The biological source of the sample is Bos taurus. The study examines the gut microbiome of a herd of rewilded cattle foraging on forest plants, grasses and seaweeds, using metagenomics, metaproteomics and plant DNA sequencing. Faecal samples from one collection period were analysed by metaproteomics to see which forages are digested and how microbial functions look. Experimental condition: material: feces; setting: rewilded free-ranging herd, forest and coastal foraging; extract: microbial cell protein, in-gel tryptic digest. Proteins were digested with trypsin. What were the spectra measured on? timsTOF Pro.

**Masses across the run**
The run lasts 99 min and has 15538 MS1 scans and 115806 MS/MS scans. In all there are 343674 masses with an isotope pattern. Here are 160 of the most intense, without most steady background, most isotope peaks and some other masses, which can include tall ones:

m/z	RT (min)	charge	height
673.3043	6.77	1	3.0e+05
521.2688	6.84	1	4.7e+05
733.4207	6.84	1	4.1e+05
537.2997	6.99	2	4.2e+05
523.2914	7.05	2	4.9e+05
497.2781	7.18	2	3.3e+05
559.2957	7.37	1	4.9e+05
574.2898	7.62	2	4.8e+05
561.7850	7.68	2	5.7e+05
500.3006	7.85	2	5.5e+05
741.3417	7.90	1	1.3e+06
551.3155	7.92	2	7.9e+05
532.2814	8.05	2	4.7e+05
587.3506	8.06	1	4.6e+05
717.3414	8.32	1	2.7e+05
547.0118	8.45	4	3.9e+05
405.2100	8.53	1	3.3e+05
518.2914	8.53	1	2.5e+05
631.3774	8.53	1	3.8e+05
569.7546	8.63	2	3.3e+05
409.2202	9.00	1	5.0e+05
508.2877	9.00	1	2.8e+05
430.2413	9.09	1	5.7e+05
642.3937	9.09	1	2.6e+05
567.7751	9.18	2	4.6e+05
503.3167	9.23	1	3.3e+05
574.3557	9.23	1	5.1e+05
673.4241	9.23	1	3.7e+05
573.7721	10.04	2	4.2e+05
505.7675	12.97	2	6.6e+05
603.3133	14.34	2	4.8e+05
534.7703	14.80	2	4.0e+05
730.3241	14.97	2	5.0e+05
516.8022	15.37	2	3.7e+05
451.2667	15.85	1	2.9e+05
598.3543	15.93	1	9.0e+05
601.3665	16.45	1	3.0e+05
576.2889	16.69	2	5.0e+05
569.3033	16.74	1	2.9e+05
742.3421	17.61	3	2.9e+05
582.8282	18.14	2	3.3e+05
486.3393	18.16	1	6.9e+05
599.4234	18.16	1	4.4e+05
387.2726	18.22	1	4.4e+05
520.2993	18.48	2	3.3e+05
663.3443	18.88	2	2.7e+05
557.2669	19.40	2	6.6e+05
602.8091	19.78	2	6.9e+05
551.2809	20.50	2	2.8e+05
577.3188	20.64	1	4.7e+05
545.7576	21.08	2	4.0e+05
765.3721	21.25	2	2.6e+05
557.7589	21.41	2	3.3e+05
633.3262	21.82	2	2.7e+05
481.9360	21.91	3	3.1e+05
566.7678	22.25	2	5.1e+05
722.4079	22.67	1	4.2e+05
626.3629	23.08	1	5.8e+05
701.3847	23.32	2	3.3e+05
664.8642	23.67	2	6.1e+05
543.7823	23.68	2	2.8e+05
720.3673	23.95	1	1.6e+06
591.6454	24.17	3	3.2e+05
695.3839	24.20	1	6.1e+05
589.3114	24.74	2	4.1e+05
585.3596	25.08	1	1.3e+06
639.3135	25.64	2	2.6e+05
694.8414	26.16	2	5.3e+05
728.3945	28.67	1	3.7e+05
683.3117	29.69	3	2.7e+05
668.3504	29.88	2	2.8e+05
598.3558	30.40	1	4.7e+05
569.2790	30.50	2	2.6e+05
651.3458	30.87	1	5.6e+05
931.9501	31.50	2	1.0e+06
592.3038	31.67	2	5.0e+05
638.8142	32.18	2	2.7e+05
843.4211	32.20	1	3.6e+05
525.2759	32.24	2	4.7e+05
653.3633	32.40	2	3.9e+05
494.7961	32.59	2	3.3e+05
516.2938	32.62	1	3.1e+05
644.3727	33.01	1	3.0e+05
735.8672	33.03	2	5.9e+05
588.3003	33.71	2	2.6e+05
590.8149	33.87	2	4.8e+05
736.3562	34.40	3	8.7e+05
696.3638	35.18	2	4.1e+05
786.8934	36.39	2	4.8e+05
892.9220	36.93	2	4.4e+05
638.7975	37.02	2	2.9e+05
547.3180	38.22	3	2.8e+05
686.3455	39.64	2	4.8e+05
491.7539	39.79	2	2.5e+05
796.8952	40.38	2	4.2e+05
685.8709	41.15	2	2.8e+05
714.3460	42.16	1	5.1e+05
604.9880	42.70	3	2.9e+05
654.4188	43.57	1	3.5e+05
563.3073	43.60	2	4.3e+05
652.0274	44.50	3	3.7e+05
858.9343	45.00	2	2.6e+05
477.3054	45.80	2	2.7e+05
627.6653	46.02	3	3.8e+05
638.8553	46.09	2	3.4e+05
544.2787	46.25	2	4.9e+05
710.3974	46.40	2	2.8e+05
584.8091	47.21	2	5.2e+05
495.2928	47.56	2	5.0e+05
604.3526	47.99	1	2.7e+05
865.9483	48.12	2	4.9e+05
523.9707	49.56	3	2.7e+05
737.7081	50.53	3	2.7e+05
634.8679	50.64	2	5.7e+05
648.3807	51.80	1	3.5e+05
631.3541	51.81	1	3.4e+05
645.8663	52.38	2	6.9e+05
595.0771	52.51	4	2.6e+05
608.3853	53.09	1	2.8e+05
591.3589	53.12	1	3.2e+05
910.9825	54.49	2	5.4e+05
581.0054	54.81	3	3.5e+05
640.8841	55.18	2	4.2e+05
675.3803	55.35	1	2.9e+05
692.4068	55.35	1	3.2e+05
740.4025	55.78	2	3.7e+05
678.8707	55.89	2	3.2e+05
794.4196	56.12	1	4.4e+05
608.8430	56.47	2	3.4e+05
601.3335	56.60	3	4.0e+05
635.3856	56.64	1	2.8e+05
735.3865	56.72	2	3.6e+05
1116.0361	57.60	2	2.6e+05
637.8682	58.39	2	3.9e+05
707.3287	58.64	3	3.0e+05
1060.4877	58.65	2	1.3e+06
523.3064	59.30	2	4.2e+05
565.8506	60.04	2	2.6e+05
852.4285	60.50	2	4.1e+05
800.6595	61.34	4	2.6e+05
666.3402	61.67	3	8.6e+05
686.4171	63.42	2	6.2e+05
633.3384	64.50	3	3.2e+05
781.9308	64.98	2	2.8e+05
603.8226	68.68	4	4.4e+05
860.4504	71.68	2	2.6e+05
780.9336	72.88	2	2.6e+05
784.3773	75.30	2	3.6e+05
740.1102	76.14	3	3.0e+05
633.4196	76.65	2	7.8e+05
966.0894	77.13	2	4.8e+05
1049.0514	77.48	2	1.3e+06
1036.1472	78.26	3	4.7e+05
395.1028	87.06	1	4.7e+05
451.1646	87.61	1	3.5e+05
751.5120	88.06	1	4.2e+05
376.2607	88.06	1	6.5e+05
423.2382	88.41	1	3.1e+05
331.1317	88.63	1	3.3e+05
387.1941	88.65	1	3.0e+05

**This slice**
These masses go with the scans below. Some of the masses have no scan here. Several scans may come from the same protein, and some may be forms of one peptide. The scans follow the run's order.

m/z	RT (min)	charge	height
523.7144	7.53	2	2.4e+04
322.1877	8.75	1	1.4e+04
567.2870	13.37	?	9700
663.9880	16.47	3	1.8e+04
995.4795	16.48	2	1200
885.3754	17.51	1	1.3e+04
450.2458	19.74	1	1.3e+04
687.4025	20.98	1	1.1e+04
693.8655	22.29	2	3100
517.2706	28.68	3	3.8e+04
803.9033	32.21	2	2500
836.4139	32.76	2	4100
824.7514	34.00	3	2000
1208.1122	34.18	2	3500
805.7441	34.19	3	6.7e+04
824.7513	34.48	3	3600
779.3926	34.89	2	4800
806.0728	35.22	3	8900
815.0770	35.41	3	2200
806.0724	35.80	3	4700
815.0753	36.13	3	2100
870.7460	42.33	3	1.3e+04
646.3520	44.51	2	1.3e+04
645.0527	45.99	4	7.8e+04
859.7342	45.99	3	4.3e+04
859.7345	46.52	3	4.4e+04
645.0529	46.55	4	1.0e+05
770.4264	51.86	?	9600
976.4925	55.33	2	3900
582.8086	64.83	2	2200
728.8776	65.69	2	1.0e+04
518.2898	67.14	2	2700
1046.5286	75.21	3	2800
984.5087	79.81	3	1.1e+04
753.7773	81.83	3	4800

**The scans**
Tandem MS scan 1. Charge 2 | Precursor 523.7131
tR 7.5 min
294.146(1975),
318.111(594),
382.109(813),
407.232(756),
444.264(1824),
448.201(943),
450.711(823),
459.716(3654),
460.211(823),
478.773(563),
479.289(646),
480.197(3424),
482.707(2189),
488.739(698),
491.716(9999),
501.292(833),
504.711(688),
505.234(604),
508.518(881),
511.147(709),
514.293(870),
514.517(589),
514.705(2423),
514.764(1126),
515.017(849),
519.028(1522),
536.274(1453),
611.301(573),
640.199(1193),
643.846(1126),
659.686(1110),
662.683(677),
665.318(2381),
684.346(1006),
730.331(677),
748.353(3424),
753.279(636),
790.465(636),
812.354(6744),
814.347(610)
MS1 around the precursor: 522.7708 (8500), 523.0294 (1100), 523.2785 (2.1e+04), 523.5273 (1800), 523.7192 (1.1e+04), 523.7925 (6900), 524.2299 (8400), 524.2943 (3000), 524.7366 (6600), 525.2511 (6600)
Identified fragments: 294.146 = y2, 407.232 = y3, 536.274 = y4, 665.318 = y5, 480.197 = y7^2, 382.109 = b3, 511.147 = b4, 640.199 = b5, 753.279 = b6, 448.201 = y7-CH4SO^2, 491.716 = p-CH4SO^2, 514.705 = p-H2O^2
Candidates, best first:
1) SMM(diox)EEIM(ox)K	0.75
2) SM(diox)MEEIM(ox)K	0.15
Localization is not certain.
Protein: Fibrinogen gamma chain (FGG, F1MGU7)

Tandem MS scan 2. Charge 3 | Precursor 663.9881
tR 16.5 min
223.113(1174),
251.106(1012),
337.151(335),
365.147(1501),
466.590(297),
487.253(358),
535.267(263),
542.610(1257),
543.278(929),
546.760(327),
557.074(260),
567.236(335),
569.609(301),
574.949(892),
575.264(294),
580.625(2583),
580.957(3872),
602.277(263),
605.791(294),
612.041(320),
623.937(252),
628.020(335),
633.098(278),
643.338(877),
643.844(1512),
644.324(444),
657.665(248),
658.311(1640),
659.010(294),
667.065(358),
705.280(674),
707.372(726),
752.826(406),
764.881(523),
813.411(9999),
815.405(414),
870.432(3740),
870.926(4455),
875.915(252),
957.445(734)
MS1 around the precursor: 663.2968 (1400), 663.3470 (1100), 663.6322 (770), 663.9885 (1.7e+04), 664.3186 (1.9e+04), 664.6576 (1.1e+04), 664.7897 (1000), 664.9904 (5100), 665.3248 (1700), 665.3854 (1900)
Identified fragments: 535.267 = y5, 487.253 = y9^2, 643.338 = y12^2, 707.372 = y13^2, 764.881 = y14^2, 813.411 = y15^2, 542.610 = y15^3, 870.432 = y16^2, 580.625 = y16^3, 251.106 = b2, 365.147 = b3, 705.280 = b6, 337.151 = a3, 658.311 = p-NH3^3, 580.957 = y16^3 isotope, 870.926 = y16^2 isotope
Candidates, best first:
1) SYNPDQPSKPNNIESATK	0.90
Protein: Fibrinogen gamma chain (FGG, F1MGU7)

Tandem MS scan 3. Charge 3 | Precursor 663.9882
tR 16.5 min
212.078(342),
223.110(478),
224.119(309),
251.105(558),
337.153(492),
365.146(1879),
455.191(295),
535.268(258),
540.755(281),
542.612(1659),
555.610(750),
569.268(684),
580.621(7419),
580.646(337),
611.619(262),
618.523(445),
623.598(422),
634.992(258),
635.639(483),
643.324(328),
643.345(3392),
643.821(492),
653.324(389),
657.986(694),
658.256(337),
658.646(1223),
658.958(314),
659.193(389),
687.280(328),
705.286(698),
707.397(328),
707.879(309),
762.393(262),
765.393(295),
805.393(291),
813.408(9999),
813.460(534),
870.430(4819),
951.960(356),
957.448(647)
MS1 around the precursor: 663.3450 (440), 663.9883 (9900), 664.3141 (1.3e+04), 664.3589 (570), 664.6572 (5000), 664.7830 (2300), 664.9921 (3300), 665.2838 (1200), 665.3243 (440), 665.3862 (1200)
Same precursor as scan 2 and at about the same time. Shared peaks include that scan's b3, b6, y5, y12^2, y15^2, y15^3, y16^2 and y16^3.
Identified fragments: 535.268 = y5, 762.393 = y7, 643.345 = y12^2, 813.408 = y15^2, 542.612 = y15^3, 870.430 = y16^2, 580.621 = y16^3, 951.960 = y17^2, 251.105 = b2, 365.146 = b3, 705.286 = b6, 687.280 = b6-H2O, 223.110 = a2, 337.153 = a3, 657.986 = p-H2O^3, 455.191 = int NPDQ, 653.324 = int PDQPSK
Candidates, best first:
1) SYNPDQPSKPNNIESATK	0.90
Protein: Fibrinogen gamma chain (FGG, F1MGU7)

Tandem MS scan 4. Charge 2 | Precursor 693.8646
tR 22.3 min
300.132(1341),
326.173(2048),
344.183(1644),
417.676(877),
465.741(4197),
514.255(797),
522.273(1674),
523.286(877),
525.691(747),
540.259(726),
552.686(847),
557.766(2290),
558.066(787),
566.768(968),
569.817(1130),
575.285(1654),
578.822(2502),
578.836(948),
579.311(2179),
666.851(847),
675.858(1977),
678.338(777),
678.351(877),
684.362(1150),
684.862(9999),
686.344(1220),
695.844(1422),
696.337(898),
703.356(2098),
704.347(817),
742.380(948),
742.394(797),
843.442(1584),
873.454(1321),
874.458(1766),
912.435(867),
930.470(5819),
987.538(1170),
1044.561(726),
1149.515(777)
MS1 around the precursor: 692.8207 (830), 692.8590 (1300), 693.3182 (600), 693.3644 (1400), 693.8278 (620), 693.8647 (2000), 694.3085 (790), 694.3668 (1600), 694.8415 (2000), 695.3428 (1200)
Identified fragments: 742.380 = y6, 843.442 = y7, 930.470 = y8, 465.741 = y8^2, 522.273 = y9^2, 578.822 = y10^2, 344.183 = b3, 569.817 = y10-H2O^2, 326.173 = b3-H2O, 684.862 = p-H2O^2
Candidates, best first:
1) ETLISTHESTIR	0.85
Protein: Fibrinogen gamma chain (FGG, F1MGU7)

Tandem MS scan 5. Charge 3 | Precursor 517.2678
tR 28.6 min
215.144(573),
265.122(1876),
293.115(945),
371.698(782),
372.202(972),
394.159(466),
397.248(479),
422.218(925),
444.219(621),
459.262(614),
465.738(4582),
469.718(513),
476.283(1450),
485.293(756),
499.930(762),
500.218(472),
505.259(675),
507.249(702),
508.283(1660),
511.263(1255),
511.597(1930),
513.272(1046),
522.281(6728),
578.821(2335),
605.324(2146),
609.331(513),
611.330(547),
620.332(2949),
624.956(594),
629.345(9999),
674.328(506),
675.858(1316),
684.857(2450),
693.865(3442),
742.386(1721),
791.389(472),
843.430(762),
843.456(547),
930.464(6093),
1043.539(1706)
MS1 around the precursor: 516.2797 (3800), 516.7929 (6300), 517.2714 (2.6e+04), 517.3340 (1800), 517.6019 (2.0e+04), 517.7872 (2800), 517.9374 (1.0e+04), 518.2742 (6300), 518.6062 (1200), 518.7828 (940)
Against scan 4, the neutral mass is about 163.07 Da heavier. Shared peaks include scan 4's y6, y7, y8, y8^2, y9^2 and y10^2. Moved by the same mass: scan 4's b3 to 507.249 (b4 here).
Identified fragments: 476.283 = y4, 605.324 = y5, 742.386 = y6, 371.698 = y6^2, 843.430 = y7, 422.218 = y7^2, 930.464 = y8, 465.738 = y8^2, 1043.539 = y9, 522.281 = y9^2, 578.821 = y10^2, 629.345 = y11^2, 693.865 = y12^2, 293.115 = b2, 394.159 = b3, 507.249 = b4, 620.332 = b5, 459.262 = y4-NH3, 513.272 = y9-H2O^2, 684.857 = y12-H2O^2, 265.122 = a2, 511.263 = p-H2O^3, 511.597 = p-NH3^3
Candidates, best first:
1) YETLISTHESTIR	0.99
Protein: Fibrinogen gamma chain (FGG, F1MGU7)

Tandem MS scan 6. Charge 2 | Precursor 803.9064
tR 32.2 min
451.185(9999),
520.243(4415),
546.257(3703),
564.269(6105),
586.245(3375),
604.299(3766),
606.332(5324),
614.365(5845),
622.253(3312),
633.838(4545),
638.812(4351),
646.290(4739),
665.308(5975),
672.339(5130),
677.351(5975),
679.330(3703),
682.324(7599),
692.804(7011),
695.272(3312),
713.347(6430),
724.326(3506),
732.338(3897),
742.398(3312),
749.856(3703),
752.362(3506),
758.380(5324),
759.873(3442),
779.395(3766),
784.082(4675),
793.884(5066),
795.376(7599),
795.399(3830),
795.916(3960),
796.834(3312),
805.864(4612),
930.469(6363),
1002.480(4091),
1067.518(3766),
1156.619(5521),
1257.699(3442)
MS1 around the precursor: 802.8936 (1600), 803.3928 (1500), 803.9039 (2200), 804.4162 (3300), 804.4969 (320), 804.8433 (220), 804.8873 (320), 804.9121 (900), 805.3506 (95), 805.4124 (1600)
Against scan 5, this peptide measures about 57.02 Da heavier. Shared peaks include that scan's y6 and y8. Moved by the same mass: that scan's b3 to 451.185, b4 to 564.269, b5 to 677.351.
Identified fragments: 742.398 = y6, 930.469 = y8, 1156.619 = y10, 1257.699 = y11, 451.185 = b3, 564.269 = b4, 677.351 = b5, 1002.480 = b8, 546.257 = b4-H2O, 795.399 = p-NH3^2
Candidates, best first:
1) (cam)-YETLISTHESTIR	0.60
Protein: Fibrinogen gamma chain (FGG, F1MGU7), if the peptide is right

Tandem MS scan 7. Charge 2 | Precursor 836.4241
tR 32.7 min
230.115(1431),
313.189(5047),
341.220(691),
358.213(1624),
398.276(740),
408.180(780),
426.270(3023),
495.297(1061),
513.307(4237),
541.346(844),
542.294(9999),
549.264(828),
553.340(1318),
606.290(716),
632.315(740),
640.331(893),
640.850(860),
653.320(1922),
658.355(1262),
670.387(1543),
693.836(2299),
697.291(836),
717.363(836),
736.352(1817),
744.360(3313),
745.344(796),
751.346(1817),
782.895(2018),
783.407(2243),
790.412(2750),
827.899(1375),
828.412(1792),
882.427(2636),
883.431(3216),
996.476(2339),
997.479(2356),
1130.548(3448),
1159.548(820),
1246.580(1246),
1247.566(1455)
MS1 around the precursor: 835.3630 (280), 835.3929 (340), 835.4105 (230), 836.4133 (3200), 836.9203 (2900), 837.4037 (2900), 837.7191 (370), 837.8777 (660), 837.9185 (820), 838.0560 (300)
Identified fragments: 230.115 = y2, 358.213 = y3, 542.294 = y5, 882.427 = y8, 996.476 = y9, 1159.548 = y10, 1246.580 = y11, 744.360 = y13^2, 313.189 = b3, 426.270 = b4, 513.307 = b5, 790.412 = b7, 1130.548 = b10, 653.320 = y6-NH3, 495.297 = b5-H2O, 658.355 = b6-H2O, 398.276 = a4, 827.899 = p-NH3^2, 997.479 = y9 isotope
Candidates, best first:
1) AIQISYNPDQPSKPN	0.99
Protein: Fibrinogen gamma chain (FGG, F1MGU7)

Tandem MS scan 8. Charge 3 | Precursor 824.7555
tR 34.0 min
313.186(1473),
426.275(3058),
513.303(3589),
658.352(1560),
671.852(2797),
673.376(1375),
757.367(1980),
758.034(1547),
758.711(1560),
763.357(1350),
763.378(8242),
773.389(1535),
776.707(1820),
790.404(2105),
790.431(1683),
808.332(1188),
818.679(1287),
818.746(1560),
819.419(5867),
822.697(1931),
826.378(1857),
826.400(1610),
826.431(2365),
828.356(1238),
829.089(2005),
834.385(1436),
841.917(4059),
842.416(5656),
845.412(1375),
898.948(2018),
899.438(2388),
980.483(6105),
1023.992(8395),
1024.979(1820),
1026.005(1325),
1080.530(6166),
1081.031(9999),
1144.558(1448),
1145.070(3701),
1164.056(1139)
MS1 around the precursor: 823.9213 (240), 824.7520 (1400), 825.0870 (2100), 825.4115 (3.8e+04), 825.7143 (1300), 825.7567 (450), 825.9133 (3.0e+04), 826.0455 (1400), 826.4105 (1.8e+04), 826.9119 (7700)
Identified fragments: 819.419 = y7, 671.852 = y12^2, 841.917 = y15^2, 898.948 = y16^2, 980.483 = y17^2, 1023.992 = y18^2, 1080.530 = y19^2, 1144.558 = y20^2, 763.378 = y20^3, 313.186 = b3, 426.275 = b4, 513.303 = b5, 790.404 = b7, 658.352 = b6-H2O, 773.389 = b7-NH3, 818.746 = p-H2O^3, 842.416 = y15^2 isotope, 1081.031 = y19^2 isotope, 1145.070 = y20^2 isotope
Candidates, best first:
1) AIQISYNPDQPSKPNNIE(cam)SATK	0.20
2) AIQISYNPDQPSK(cam)PNNIESATK	0.10
3) AIQISYNPDQPSKPNNIESATK(cam)	0.05
Localization is not certain.
Protein: Fibrinogen gamma chain (FGG, F1MGU7), if the peptide is right

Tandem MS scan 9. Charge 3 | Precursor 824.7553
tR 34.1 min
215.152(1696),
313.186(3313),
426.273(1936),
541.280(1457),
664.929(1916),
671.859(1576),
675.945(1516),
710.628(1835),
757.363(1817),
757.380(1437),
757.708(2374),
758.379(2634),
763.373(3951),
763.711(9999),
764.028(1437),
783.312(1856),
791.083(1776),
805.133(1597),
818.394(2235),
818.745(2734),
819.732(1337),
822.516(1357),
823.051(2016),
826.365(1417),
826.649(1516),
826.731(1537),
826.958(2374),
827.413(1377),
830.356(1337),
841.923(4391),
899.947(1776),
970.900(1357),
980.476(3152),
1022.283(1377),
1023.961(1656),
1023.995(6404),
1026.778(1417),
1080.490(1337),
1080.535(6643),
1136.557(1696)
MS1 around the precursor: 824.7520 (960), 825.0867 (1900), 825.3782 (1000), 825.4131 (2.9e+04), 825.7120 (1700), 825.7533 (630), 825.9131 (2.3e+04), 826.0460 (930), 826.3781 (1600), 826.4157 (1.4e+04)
Identified fragments: 671.859 = y12^2, 841.923 = y15^2, 980.476 = y17^2, 1023.995 = y18^2, 1080.535 = y19^2, 763.373 = y20^3, 313.186 = b3, 426.273 = b4, 818.745 = p-H2O^3, 763.711 = y20^3 isotope
Candidates, best first:
1) AIQISYNPDQPSK(cam)PNNIESATK	0.25
2) AIQISYNPDQPSKPNNIE(cam)SATK	0.10
Localization is not certain.
Protein: Fibrinogen gamma chain (FGG, F1MGU7), if the peptide is right

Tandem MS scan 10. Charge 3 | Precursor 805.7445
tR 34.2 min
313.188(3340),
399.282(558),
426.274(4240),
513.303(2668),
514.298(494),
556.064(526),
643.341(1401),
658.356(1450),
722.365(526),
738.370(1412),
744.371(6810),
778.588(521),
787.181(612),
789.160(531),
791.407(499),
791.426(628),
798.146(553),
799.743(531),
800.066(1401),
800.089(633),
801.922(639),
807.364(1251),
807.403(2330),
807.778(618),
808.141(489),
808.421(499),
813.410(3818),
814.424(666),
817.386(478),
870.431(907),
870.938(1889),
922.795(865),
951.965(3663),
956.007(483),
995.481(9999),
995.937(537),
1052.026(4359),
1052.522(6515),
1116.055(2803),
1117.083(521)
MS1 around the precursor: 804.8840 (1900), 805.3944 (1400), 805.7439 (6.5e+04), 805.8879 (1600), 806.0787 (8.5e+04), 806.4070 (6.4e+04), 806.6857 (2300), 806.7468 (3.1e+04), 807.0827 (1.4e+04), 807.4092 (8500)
Against scan 3, the neutral mass is about 425.27 Da heavier. Recurring here: that scan's y12^2, y15^2, y16^2 and y17^2.
Identified fragments: 643.341 = y12^2, 813.410 = y15^2, 870.431 = y16^2, 951.965 = y17^2, 995.481 = y18^2, 1052.026 = y19^2, 1116.055 = y20^2, 744.371 = y20^3, 313.188 = b3, 426.274 = b4, 513.303 = b5, 658.356 = b6-H2O, 799.743 = p-H2O^3, 800.066 = p-NH3^3, 870.938 = y16^2 isotope, 1052.522 = y19^2 isotope
Candidates, best first:
1) AIQISYNPDQPSKPNNIESATK	0.90
Protein: Fibrinogen gamma chain (FGG, F1MGU7)

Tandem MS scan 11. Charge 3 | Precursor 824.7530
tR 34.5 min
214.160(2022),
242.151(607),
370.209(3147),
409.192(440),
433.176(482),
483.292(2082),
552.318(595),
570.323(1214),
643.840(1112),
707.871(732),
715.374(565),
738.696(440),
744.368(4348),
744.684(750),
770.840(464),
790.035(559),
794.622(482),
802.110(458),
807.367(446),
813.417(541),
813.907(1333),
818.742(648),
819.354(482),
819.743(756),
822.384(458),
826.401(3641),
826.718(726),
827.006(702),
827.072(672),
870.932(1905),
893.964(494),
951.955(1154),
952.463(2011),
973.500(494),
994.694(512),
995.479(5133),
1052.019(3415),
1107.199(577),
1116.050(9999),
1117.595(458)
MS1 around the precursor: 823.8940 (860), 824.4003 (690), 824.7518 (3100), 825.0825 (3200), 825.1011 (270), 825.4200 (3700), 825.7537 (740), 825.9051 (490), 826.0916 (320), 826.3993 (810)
Identified fragments: 973.500 = y9, 813.417 = y15^2, 951.955 = y17^2, 995.479 = y18^2, 1052.019 = y19^2, 1116.050 = y20^2, 744.368 = y20^3, 242.151 = b2, 370.209 = b3, 483.292 = b4, 570.323 = b5, 552.318 = b5-H2O, 715.374 = b6-H2O, 818.742 = p-H2O^3, 952.463 = y17^2 isotope
Candidates, best first:
1) (cam)-AIQISYNPDQPSKPNNIESATK	0.35
Protein: Fibrinogen gamma chain (FGG, F1MGU7), if the peptide is right

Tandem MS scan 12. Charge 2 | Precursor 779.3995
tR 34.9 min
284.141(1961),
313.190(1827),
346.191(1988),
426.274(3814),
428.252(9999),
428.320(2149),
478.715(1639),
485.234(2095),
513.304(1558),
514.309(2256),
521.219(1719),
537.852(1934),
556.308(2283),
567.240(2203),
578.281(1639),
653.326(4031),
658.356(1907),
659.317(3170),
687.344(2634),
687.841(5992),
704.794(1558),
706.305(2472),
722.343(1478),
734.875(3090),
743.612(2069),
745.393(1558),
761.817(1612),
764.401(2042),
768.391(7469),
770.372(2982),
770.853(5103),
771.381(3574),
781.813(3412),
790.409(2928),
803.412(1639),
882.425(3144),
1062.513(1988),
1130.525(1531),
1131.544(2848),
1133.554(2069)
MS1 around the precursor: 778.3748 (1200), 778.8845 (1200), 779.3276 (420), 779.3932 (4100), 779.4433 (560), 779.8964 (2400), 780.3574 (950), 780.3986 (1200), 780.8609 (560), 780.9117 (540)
Against scan 7, this peptide measures about 114.05 Da lighter. Shared peaks include scan 7's b3, b4, b5, b7 and b10. Moved by the same mass, divided by the ion's charge: scan 7's y5 to 428.252 (y4 here), y8 to 768.391 (y7 here), y9 to 882.425 (y8 here), y13^2 to 687.344 (y12^2 here).
Identified fragments: 428.252 = y4, 556.308 = y5, 768.391 = y7, 882.425 = y8, 687.344 = y12^2, 313.190 = b3, 426.274 = b4, 513.304 = b5, 790.409 = b7, 1130.525 = b10, 653.326 = y6-H2O, 734.875 = y13-H2O^2, 658.356 = b6-H2O
Candidates, best first:
1) AIQISYNPDQPSKP	0.99
Protein: Fibrinogen gamma chain (FGG, F1MGU7)

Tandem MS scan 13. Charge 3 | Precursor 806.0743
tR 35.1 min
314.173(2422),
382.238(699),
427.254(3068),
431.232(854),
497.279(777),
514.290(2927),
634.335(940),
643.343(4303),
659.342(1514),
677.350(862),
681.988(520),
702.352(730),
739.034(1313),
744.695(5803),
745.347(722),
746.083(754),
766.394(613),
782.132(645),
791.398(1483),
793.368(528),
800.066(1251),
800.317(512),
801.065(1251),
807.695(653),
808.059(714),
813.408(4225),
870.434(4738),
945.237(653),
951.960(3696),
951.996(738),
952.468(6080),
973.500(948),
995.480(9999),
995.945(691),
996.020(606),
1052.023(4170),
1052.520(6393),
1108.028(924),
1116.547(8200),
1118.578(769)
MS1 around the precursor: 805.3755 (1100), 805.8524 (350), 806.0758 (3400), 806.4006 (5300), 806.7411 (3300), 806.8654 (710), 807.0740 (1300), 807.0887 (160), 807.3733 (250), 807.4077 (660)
Against scan 10, the neutral mass is about 0.99 Da heavier. The peaks in common include that scan's y12^2, y15^2, y16^2, y17^2, y18^2 and y19^2. Shifted by that mass, divided by the ion's charge: that scan's b3 to 314.173, b4 to 427.254, b5 to 514.290, y20^2 to 1116.547, y20^3 to 744.695.
Identified fragments: 973.500 = y9, 643.343 = y12^2, 813.408 = y15^2, 870.434 = y16^2, 951.960 = y17^2, 995.480 = y18^2, 1052.023 = y19^2, 1116.547 = y20^2, 744.695 = y20^3, 314.173 = b3, 427.254 = b4, 514.290 = b5, 677.350 = b6, 791.398 = b7, 634.335 = y12-H2O^2, 1108.028 = y20-NH3^2, 659.342 = b6-H2O, 800.066 = p-H2O^3, 952.468 = y17^2 isotope, 1052.520 = y19^2 isotope
Candidates, best first:
1) AIQ(deam)ISYNPDQPSKPNNIESATK	0.90
Protein: Fibrinogen gamma chain (FGG, F1MGU7)

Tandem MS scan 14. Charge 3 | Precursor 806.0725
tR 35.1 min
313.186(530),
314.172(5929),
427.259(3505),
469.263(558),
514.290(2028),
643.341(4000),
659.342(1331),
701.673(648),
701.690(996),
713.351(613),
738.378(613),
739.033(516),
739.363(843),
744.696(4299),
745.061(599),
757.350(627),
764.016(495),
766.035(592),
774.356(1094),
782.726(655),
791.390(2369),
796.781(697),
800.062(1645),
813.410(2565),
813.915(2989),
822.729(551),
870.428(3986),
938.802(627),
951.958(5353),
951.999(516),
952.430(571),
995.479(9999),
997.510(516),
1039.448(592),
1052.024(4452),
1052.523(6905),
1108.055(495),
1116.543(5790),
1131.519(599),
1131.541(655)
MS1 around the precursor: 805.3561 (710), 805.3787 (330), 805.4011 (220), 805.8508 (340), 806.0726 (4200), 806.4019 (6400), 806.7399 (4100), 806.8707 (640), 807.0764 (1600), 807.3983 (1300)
The same precursor as scan 13 and at about the same time. The peaks in common include that scan's y12^2, y15^2, y16^2, y17^2, y18^2, y19^2, y20^2 and y20^3.
Identified fragments: 643.341 = y12^2, 813.410 = y15^2, 870.428 = y16^2, 951.958 = y17^2, 995.479 = y18^2, 1052.024 = y19^2, 1116.543 = y20^2, 744.696 = y20^3, 314.172 = b3, 427.259 = b4, 514.290 = b5, 791.390 = b7, 1131.541 = b10, 659.342 = b6-H2O, 774.356 = b7-NH3, 713.351 = b13-H2O^2, 800.062 = p-H2O^3, 313.186 = int PSK, 813.915 = y15^2 isotope, 1052.523 = y19^2 isotope
Candidates, best first:
1) AIQ(deam)ISYNPDQPSKPNNIESATK	0.90
Protein: Fibrinogen gamma chain (FGG, F1MGU7)

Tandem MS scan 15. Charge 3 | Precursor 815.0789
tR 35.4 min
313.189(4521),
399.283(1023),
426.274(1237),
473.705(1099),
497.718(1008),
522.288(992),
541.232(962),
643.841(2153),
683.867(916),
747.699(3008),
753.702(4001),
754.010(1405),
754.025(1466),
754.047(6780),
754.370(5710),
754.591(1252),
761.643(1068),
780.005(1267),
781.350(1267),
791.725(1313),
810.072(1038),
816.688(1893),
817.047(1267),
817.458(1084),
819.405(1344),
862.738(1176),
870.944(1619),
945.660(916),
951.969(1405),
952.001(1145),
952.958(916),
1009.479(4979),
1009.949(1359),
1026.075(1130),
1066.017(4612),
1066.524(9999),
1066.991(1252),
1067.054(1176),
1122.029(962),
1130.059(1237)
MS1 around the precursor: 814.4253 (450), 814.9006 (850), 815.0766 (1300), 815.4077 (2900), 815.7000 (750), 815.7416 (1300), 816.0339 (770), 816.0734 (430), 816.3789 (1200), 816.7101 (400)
Identified fragments: 951.969 = y17^2, 1009.479 = y18^2, 1066.017 = y19^2, 1130.059 = y20^2, 753.702 = y20^3, 313.189 = b3, 426.274 = b4, 1066.524 = y19^2 isotope
Candidates, best first:
1) AIQIS(fo)YNPDQPSKPNNIESATK	0.35
Protein: Fibrinogen gamma chain (FGG, F1MGU7), if the peptide is right

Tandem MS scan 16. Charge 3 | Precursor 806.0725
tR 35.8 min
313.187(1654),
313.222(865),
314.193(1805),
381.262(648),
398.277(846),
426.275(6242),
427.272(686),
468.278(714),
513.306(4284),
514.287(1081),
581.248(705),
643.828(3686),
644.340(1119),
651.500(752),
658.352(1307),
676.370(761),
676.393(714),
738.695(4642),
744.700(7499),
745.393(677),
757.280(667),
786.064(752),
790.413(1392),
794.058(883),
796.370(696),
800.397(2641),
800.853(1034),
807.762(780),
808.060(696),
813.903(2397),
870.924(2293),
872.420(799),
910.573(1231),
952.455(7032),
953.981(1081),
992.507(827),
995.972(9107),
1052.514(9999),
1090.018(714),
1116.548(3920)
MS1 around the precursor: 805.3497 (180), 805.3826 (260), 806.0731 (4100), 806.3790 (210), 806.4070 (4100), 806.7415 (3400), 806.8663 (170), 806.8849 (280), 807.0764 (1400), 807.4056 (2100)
Identified fragments: 643.828 = y12^2, 813.903 = y15^2, 870.924 = y16^2, 952.455 = y17^2, 995.972 = y18^2, 1052.514 = y19^2, 1116.548 = y20^2, 744.700 = y20^3, 313.187 = b3, 426.275 = b4, 513.306 = b5, 676.370 = b6, 790.413 = b7, 658.352 = b6-H2O, 398.277 = a4, 800.397 = p-NH3^3
Candidates, best first:
1) AIQISYNPDQPSKPNN(deam)IESATK	0.40
2) AIQISYNPDQPSKPN(deam)NIESATK	0.35
Localization is not certain.
Protein: Fibrinogen gamma chain (FGG, F1MGU7), if the peptide is right

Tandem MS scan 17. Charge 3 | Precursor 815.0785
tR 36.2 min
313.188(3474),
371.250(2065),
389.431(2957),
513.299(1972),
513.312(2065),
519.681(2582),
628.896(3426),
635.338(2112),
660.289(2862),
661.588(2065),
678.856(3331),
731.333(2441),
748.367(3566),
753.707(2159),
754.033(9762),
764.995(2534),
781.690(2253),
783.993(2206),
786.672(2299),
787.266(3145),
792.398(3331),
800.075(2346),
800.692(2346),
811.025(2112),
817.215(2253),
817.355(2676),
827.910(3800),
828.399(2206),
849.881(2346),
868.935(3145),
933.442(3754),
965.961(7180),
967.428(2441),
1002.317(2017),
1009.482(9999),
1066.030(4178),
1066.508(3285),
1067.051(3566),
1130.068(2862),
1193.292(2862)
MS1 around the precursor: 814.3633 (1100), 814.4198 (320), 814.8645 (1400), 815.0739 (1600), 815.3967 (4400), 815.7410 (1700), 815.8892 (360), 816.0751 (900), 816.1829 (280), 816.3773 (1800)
Identified fragments: 965.961 = y17^2, 1009.482 = y18^2, 1066.030 = y19^2, 1130.068 = y20^2, 753.707 = y20^3, 313.188 = b3, 513.299 = b5
Candidates, best first:
1) AIQISYNPDQPSKPNNIES(fo)ATK	0.15
2) AIQISYNPDQPS(fo)KPNNIESATK	0.15
3) AIQISYNPDQPSKPNNIESAT(fo)K	0.05
Localization is not certain.
Protein: Fibrinogen gamma chain (FGG, F1MGU7), if the peptide is right

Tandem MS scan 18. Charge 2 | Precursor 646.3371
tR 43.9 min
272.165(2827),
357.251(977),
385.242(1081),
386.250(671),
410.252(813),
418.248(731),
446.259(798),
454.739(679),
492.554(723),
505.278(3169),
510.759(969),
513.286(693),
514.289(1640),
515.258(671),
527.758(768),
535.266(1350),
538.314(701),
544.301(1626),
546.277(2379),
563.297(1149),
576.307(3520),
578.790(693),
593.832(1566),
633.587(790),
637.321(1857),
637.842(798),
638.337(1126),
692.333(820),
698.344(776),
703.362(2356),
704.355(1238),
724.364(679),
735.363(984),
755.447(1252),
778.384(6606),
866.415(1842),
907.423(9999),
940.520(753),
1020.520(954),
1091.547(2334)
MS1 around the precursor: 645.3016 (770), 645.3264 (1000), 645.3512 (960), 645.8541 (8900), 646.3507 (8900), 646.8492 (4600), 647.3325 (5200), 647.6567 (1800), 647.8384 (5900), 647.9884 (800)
Identified fragments: 418.248 = y4, 505.278 = y5, 576.307 = y6, 778.384 = y7, 907.423 = y8, 1020.520 = y9, 510.759 = y9^2, 1091.547 = y10, 546.277 = y10^2, 272.165 = b3, 385.242 = b4, 514.289 = b5, 698.344 = b6-H2O, 357.251 = a4, 637.321 = p-H2O^2
Candidates, best first:
1) SLALEW(ox)ASSGVR	0.90
Protein: Peroxisomal trans-2-enoyl-CoA reductase (PECR, A0AAA9TJG9)

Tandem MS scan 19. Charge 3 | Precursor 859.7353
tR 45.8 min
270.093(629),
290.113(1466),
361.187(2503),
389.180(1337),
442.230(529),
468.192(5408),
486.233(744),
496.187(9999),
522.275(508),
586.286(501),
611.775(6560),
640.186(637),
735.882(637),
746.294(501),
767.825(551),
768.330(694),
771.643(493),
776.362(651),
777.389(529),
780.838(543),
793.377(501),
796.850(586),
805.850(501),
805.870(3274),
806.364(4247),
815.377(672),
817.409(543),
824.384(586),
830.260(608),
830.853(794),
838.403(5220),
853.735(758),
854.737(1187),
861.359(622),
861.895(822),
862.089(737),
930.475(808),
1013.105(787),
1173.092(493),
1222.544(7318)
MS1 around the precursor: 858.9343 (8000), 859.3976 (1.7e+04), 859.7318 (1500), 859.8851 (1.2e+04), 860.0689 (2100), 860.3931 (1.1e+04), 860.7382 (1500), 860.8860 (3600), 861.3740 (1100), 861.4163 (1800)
Identified fragments: none made
Candidates, best first: no reliable match

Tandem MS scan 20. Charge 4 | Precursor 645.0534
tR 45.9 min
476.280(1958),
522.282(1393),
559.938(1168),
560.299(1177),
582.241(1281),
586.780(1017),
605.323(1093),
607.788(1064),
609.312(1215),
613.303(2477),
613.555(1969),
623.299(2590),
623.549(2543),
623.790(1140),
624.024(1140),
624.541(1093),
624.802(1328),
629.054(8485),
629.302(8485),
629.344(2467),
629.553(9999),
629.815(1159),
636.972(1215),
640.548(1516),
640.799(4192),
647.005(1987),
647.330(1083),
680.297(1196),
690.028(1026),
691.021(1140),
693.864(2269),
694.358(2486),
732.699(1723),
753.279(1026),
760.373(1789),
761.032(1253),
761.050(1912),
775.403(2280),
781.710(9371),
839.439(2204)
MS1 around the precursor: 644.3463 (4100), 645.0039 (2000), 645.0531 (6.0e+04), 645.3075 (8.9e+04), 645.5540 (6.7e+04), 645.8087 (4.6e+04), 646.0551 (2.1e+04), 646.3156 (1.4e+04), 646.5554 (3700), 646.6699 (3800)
Identified fragments: 476.280 = y4, 605.323 = y5, 522.282 = y9^2, 629.344 = y11^2, 693.864 = y12^2, 775.403 = y13^2, 839.439 = y14^2, 732.699 = y18^3, 753.279 = b6, 629.054 = p-CH4SO^4, 640.548 = p-H2O^4, 640.799 = p-NH3^4, 629.302 = p-CH4SO^4 isotope, 629.553 = p-CH4SO^4 2nd isotope
Candidates, best first:
1) SMM(diox)EEIM(ox)KYETLISTHESTIR	0.25
2) SM(diox)MEEIM(ox)KYETLISTHESTIR	0.10
Localization is not certain.
Protein: Fibrinogen gamma chain (FGG, F1MGU7), if the peptide is right

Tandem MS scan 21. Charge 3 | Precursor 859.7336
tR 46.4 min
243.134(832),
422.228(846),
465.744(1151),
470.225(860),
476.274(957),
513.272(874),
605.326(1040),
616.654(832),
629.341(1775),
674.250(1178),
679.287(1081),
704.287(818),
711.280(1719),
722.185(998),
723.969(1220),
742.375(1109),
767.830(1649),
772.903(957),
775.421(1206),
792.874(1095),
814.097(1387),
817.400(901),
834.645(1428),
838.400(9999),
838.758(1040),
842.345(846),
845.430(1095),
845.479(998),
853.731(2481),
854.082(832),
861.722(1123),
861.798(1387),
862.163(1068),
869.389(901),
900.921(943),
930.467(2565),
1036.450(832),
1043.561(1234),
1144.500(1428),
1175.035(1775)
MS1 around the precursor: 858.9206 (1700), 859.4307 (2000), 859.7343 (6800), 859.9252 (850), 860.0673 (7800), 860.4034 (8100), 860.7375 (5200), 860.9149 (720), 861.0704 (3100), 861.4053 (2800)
Identified fragments: 476.274 = y4, 605.326 = y5, 742.375 = y6, 422.228 = y7^2, 930.467 = y8, 465.744 = y8^2, 1043.561 = y9, 629.341 = y11^2, 711.280 = b11^2, 767.830 = b12^2, 513.272 = y9-H2O^2, 838.400 = p-CH4SO^3, 853.731 = p-H2O^3
Candidates, best first:
1) SMM(diox)EEIM(ox)KYETLISTHESTIR	0.15
2) SM(diox)MEEIM(ox)KYETLISTHESTIR	0.10
3) SM(diox)M(ox)EEIMKYETLISTHESTIR	0.10
Localization is not certain.
Protein: Fibrinogen gamma chain (FGG, F1MGU7), if the peptide is right

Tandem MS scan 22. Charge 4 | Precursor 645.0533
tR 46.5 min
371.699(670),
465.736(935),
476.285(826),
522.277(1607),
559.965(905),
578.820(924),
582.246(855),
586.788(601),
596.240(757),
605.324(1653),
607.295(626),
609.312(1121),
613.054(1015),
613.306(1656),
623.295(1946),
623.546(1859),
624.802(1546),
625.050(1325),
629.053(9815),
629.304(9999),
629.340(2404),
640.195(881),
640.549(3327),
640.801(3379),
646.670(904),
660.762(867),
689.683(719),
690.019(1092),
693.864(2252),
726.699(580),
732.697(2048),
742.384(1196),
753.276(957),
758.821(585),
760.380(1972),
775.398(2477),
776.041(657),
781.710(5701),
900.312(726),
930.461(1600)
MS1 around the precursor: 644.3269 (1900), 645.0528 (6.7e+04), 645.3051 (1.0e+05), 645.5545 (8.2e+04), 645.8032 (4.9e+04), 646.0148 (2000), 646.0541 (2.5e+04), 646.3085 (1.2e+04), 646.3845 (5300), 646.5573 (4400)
Against scan 5, this peptide measures about 1027.40 Da heavier. Shared peaks include that scan's y6, y6^2, y8, y8^2, y9^2, y10^2, y11^2 and y12^2.
Identified fragments: 476.285 = y4, 605.324 = y5, 742.384 = y6, 371.699 = y6^2, 930.461 = y8, 465.736 = y8^2, 522.277 = y9^2, 578.820 = y10^2, 629.340 = y11^2, 693.864 = y12^2, 775.398 = y13^2, 559.965 = y14^3, 646.670 = y16^3, 689.683 = y17^3, 732.697 = y18^3, 623.295 = y20^4, 640.195 = b5, 753.276 = b6, 900.312 = b7, 596.240 = b9^2, 660.762 = b10^2, 758.821 = b12-H2O^2, 629.053 = p-CH4SO^4, 640.549 = p-H2O^4, 640.801 = p-NH3^4, 623.546 = y20^4 isotope, 629.304 = p-CH4SO^4 isotope, 690.019 = y17^3 isotope
Candidates, best first:
1) SMM(diox)EEIM(ox)KYETLISTHESTIR	0.55
2) SM(diox)MEEIM(ox)KYETLISTHESTIR	0.30
Localization is not certain.
Protein: Fibrinogen gamma chain (FGG, F1MGU7)

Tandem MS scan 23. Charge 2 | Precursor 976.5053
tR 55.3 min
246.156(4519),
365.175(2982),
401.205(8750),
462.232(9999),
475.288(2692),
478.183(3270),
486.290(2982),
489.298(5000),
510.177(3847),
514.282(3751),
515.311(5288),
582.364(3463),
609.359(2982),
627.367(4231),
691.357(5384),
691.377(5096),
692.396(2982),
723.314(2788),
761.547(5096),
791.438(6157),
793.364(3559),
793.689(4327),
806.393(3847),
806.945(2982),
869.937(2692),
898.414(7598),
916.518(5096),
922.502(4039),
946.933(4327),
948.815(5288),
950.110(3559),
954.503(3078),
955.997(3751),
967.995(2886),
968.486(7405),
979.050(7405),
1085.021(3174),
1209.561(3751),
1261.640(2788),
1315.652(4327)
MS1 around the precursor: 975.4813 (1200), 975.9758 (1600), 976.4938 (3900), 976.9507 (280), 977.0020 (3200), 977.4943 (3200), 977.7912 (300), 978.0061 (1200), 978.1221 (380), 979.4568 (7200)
Identified fragments: 246.156 = y2, 462.232 = y4, 691.377 = y6, 806.393 = y7, 401.205 = b4, 514.282 = b5, 627.367 = b6, 1261.640 = b11, 609.359 = b6-H2O, 486.290 = a5, 967.995 = p-NH3^2
Candidates, best first:
1) TLEGILYQVEN(deam)KTSEAR	0.60
Protein: Fibrinogen gamma chain (FGG, F1MGU7), if the peptide is right

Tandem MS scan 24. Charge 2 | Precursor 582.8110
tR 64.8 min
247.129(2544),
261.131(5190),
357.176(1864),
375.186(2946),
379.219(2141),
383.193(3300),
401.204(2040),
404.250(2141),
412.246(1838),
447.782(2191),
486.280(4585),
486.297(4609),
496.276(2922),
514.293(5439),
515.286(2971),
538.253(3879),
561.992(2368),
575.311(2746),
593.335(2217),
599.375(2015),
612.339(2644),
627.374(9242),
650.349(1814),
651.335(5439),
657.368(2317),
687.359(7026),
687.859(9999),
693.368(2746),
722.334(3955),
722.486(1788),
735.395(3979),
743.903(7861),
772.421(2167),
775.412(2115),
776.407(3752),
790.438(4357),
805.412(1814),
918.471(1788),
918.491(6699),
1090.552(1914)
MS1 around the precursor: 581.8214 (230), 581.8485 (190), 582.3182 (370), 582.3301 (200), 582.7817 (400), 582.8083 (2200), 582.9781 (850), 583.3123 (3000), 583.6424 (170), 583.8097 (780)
Identified fragments: 247.129 = y2, 375.186 = y3, 538.253 = y4, 651.335 = y5, 401.204 = b4, 514.293 = b5, 627.374 = b6, 790.438 = b7, 918.491 = b8, 357.176 = y3-H2O, 383.193 = b4-H2O, 496.276 = b5-H2O, 772.421 = b7-H2O, 486.297 = a5, 599.375 = a6
Candidates, best first:
1) TLEGILYQVE	0.99
Protein: Fibrinogen gamma chain (FGG, F1MGU7)

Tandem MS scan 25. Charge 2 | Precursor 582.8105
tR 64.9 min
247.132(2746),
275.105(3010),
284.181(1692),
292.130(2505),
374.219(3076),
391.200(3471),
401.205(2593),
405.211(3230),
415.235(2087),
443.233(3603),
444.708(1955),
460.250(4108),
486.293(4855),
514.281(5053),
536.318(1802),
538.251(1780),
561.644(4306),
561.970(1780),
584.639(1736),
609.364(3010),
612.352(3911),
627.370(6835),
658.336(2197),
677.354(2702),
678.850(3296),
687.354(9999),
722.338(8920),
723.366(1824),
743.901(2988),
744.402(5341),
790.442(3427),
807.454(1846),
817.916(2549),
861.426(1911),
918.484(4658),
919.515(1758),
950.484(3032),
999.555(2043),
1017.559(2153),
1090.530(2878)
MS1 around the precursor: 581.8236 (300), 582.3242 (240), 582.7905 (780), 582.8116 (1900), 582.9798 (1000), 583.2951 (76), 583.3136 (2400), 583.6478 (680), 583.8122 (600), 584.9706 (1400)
The same precursor as scan 24 and at about the same time. The peaks in common include scan 24's b4, b5, b6, b7, b8, y2 and y4.
Identified fragments: 247.132 = y2, 538.251 = y4, 950.484 = y8, 401.205 = b4, 514.281 = b5, 627.370 = b6, 790.442 = b7, 918.484 = b8, 1017.559 = b9, 609.364 = b6-H2O, 999.555 = b9-H2O, 486.293 = a5, 391.200 = int YQV, 405.211 = int LYQ
Candidates, best first:
1) TLEGILYQVE	0.99
Protein: Fibrinogen gamma chain (FGG, F1MGU7)

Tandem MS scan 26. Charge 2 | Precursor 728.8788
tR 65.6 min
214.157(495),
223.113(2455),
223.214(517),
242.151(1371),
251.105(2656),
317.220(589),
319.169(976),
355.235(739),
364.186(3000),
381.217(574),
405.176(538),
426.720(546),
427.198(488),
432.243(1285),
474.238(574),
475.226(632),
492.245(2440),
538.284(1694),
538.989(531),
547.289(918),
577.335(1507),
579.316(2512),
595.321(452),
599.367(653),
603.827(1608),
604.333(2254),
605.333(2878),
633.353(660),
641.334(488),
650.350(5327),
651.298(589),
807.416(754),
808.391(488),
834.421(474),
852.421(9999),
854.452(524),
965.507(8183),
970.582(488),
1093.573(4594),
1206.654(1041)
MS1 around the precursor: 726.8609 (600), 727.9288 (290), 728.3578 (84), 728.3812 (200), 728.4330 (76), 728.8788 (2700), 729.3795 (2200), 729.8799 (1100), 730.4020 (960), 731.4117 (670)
Identified fragments: 317.220 = y3, 432.243 = y4, 579.316 = y5, 650.350 = y6, 852.421 = y7, 426.720 = y7^2, 965.507 = y8, 1093.573 = y9, 547.289 = y9^2, 1206.654 = y10, 603.827 = y10^2, 251.105 = b2, 364.186 = b3, 492.245 = b4, 605.333 = b5, 807.416 = b6, 834.421 = y7-H2O, 538.284 = y9-H2O^2, 595.321 = y10-NH3^2, 474.238 = b4-H2O, 475.226 = b4-NH3, 577.335 = a5, 214.157 = int IQ-CO, 242.151 = int IQ, 355.235 = int IQL, 405.176 = int AFDA, 604.333 = y10^2 isotope
Candidates, best first:
1) SYIQLW(ox)AFDAVK	0.90
Protein: Protein AMBP (KIF12, F1MMK9)

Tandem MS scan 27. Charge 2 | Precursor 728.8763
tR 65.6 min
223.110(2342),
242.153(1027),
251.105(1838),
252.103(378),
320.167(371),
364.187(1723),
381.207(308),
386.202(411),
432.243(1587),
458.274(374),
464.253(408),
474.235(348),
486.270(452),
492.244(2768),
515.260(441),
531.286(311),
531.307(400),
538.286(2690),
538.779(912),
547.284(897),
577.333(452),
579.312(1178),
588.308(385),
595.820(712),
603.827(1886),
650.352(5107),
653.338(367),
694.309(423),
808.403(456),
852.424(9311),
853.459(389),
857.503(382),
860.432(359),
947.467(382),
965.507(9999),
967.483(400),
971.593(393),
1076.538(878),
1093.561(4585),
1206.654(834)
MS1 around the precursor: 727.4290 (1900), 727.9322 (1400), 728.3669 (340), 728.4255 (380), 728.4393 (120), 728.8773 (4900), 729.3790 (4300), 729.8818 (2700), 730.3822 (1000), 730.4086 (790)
The same precursor as scan 26 and at about the same time. Recurring here: that scan's y5, y6, y7, y8, y9, y9^2, y10 and y10^2.
Identified fragments: 432.243 = y4, 579.312 = y5, 650.352 = y6, 852.424 = y7, 965.507 = y8, 1093.561 = y9, 547.284 = y9^2, 1206.654 = y10, 603.827 = y10^2, 251.105 = b2, 364.187 = b3, 492.244 = b4, 1076.538 = y9-NH3, 538.286 = y9-H2O^2, 538.779 = y9-NH3^2, 474.235 = b4-H2O, 588.308 = b5-NH3, 860.432 = b7-H2O, 223.110 = a2, 464.253 = a4, 515.260 = int QLW(ox)A
Candidates, best first:
1) SYIQLW(ox)AFDAVK	0.90
Protein: Protein AMBP (KIF12, F1MMK9)

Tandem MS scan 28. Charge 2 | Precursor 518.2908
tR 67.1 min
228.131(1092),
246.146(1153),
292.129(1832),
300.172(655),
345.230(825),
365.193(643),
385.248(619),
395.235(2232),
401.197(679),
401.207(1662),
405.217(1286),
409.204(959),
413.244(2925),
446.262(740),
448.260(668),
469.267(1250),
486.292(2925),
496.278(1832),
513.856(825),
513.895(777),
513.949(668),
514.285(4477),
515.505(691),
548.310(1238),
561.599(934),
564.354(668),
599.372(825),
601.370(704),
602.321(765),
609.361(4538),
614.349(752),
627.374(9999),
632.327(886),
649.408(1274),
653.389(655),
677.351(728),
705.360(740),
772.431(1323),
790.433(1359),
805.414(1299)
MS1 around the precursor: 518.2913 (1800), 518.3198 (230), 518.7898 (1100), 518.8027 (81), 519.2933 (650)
Compared with scan 25, the neutral mass is about 129.04 Da lighter. Recurring here: that scan's b4, b5, b6 and b7. Shifted by that mass: that scan's y4 to 409.204 (y3 here).
Identified fragments: 246.146 = y2, 409.204 = y3, 401.207 = b4, 514.285 = b5, 627.374 = b6, 790.433 = b7, 496.278 = b5-H2O, 609.361 = b6-H2O, 772.431 = b7-H2O, 486.292 = a5, 292.129 = int YQ, 405.217 = int LYQ
Candidates, best first:
1) TLEGILYQV	0.95
Protein: Fibrinogen gamma chain (FGG, F1MGU7)

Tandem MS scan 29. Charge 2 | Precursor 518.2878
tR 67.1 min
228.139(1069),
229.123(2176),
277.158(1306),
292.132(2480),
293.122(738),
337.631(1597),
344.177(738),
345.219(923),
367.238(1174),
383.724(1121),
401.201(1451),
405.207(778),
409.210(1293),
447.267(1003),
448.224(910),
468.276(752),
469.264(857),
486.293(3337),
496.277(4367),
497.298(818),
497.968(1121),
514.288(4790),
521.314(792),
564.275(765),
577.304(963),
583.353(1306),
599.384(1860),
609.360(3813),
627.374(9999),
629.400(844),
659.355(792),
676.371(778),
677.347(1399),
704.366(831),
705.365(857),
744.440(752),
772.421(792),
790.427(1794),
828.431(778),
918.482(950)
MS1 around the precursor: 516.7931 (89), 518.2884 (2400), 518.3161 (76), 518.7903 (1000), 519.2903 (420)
Same precursor as scan 28 and at about the same time. Shared peaks include scan 28's b4, b5, b6, b7 and y3.
Identified fragments: 409.210 = y3, 344.177 = b3, 401.201 = b4, 514.288 = b5, 627.374 = b6, 790.427 = b7, 918.482 = b8, 229.123 = y2-NH3, 496.277 = b5-H2O, 609.360 = b6-H2O, 772.421 = b7-H2O, 486.293 = a5
Candidates, best first:
1) TLEGILYQV	0.99
Protein: Fibrinogen gamma chain (FGG, F1MGU7)

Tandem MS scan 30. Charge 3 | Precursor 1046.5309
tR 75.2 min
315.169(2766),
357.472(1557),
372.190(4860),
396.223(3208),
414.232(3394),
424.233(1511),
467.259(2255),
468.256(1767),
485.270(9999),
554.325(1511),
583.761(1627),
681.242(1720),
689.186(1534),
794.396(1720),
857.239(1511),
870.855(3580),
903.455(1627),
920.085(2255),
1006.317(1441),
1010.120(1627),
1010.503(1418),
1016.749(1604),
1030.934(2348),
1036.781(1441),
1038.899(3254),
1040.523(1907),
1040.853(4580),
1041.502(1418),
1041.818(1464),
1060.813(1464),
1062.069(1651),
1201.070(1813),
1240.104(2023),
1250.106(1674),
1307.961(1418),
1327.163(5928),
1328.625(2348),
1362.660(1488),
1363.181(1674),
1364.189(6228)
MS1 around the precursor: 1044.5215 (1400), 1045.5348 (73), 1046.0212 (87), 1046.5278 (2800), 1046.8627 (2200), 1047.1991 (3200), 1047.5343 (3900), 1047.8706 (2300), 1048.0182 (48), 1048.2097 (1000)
Identified fragments: 554.325 = y9^2, 1250.106 = y21^2, 1327.163 = y23^2, 1362.660 = y24^2, 315.169 = b3, 414.232 = b4, 485.270 = b5, 396.223 = b4-H2O, 467.259 = b5-H2O, 1040.523 = p-H2O^3, 1040.853 = p-NH3^3
Candidates, best first:
1) INSVAPGTIYSETAFSNYDYLTKDLLNK	0.60
Protein: Peroxisomal trans-2-enoyl-CoA reductase (PECR, A0AAA9TJG9), if the peptide is right

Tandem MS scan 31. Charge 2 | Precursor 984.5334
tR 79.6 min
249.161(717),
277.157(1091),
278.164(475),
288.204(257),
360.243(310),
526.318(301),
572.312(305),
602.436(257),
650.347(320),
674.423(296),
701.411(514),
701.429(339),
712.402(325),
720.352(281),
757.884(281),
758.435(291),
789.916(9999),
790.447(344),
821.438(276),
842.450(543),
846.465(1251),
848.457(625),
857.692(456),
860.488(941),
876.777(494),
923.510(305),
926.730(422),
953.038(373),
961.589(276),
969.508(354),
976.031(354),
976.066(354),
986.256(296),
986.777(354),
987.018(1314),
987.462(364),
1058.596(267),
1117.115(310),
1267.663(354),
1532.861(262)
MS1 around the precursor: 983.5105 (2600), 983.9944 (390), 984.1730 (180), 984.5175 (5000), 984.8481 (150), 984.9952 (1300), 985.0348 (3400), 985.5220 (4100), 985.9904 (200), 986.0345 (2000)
Identified fragments: none made
Candidates, best first: no peptide assigned

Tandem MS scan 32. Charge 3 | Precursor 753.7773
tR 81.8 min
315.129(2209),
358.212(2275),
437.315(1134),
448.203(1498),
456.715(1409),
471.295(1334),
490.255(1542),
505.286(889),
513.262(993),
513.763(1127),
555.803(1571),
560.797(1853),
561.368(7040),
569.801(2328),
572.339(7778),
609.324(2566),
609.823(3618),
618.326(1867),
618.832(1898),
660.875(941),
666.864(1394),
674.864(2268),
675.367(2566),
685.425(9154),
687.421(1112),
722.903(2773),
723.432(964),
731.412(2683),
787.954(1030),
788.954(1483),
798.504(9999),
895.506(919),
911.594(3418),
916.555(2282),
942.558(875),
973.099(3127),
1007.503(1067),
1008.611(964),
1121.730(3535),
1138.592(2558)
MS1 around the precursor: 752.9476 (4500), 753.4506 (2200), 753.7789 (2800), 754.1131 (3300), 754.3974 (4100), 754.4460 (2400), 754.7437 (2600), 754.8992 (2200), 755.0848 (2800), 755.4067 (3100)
Identified fragments: 358.212 = y3, 471.295 = y4, 572.339 = y5, 685.425 = y6, 798.504 = y7, 911.594 = y8, 1121.730 = y10, 561.368 = y10^2, 916.555 = y16^2, 973.099 = y17^2, 1008.611 = y18^2, 315.129 = b3, 456.715 = b8^2, 513.262 = b9^2, 1138.592 = b10, 569.801 = b10^2, 618.326 = b11^2, 674.864 = b12^2, 731.412 = b13^2, 787.954 = b14^2, 448.203 = b8-NH3^2, 1007.503 = b9-H2O, 560.797 = b10-H2O^2, 609.324 = b11-H2O^2, 609.823 = b11-NH3^2, 722.903 = b13-NH3^2, 942.558 = b17-H2O^2, 437.315 = int ILPL, 513.763 = b9^2 isotope, 618.832 = b11^2 isotope, 675.367 = b12^2 isotope
Candidates, best first:
1) ENALM(ox)SLHILPLLLLTLNPK	0.99
Protein: NADH-ubiquinone oxidoreductase chain 4 (MT-ND4, P03910)

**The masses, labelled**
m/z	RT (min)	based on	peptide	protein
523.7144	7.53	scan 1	SMM(diox)EEIM(ox)K (site uncertain)	FGG
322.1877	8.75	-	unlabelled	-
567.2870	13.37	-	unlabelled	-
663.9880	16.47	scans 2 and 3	SYNPDQPSKPNNIESATK	FGG
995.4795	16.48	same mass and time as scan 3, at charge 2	SYNPDQPSKPNNIESATK	FGG
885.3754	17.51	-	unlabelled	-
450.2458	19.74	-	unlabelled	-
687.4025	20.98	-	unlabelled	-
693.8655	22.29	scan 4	ETLISTHESTIR	FGG
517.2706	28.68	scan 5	YETLISTHESTIR	FGG
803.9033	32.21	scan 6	(cam)-YETLISTHESTIR (uncertain)	FGG, if the peptide is right
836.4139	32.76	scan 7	AIQISYNPDQPSKPN	FGG
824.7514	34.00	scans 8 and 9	AIQISYNPDQPSK(cam)PNNIESATK (only a guess)	FGG, if the peptide is right
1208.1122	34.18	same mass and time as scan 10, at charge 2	AIQISYNPDQPSKPNNIESATK	FGG
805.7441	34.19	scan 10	AIQISYNPDQPSKPNNIESATK	FGG
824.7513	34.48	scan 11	(cam)-AIQISYNPDQPSKPNNIESATK (only a guess)	FGG, if the peptide is right
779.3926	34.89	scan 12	AIQISYNPDQPSKP	FGG
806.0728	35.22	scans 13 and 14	AIQ(deam)ISYNPDQPSKPNNIESATK	FGG
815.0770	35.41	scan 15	AIQIS(fo)YNPDQPSKPNNIESATK (only a guess)	FGG, if the peptide is right
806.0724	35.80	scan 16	AIQISYNPDQPSKPNN(deam)IESATK (only a guess)	FGG, if the peptide is right
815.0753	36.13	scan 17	AIQISYNPDQPSKPNNIES(fo)ATK (only a guess)	FGG, if the peptide is right
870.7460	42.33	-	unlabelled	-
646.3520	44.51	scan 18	SLALEW(ox)ASSGVR	PECR
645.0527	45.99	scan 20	SMM(diox)EEIM(ox)KYETLISTHESTIR (only a guess)	FGG, if the peptide is right
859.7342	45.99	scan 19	unlabelled	-
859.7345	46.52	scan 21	SMM(diox)EEIM(ox)KYETLISTHESTIR (only a guess)	FGG, if the peptide is right
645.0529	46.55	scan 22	SMM(diox)EEIM(ox)KYETLISTHESTIR (site uncertain)	FGG
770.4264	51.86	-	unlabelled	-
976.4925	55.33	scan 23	TLEGILYQVEN(deam)KTSEAR (uncertain)	FGG, if the peptide is right
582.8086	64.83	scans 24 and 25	TLEGILYQVE	FGG
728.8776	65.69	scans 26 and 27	SYIQLW(ox)AFDAVK	KIF12
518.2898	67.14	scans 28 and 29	TLEGILYQV	FGG
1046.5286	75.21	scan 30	INSVAPGTIYSETAFSNYDYLTKDLLNK (uncertain)	PECR, if the peptide is right
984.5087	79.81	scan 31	unlabelled	-
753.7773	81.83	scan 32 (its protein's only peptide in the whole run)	ENALM(ox)SLHILPLLLLTLNPK	MT-ND4 (rests on one peptide)

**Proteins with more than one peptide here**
- Scans 1, 2, 3, 4, 5, 7, 10, 12, 13, 14, 22, 24, 25, 28 and 29: 10 peptides of Fibrinogen gamma chain (FGG, F1MGU7). These scans cover residues 66-75, 87-108 and 112-132 of its 443 residues. Scans 6, 8, 9, 11, 15, 16, 17, 20, 21 and 23 may belong here too.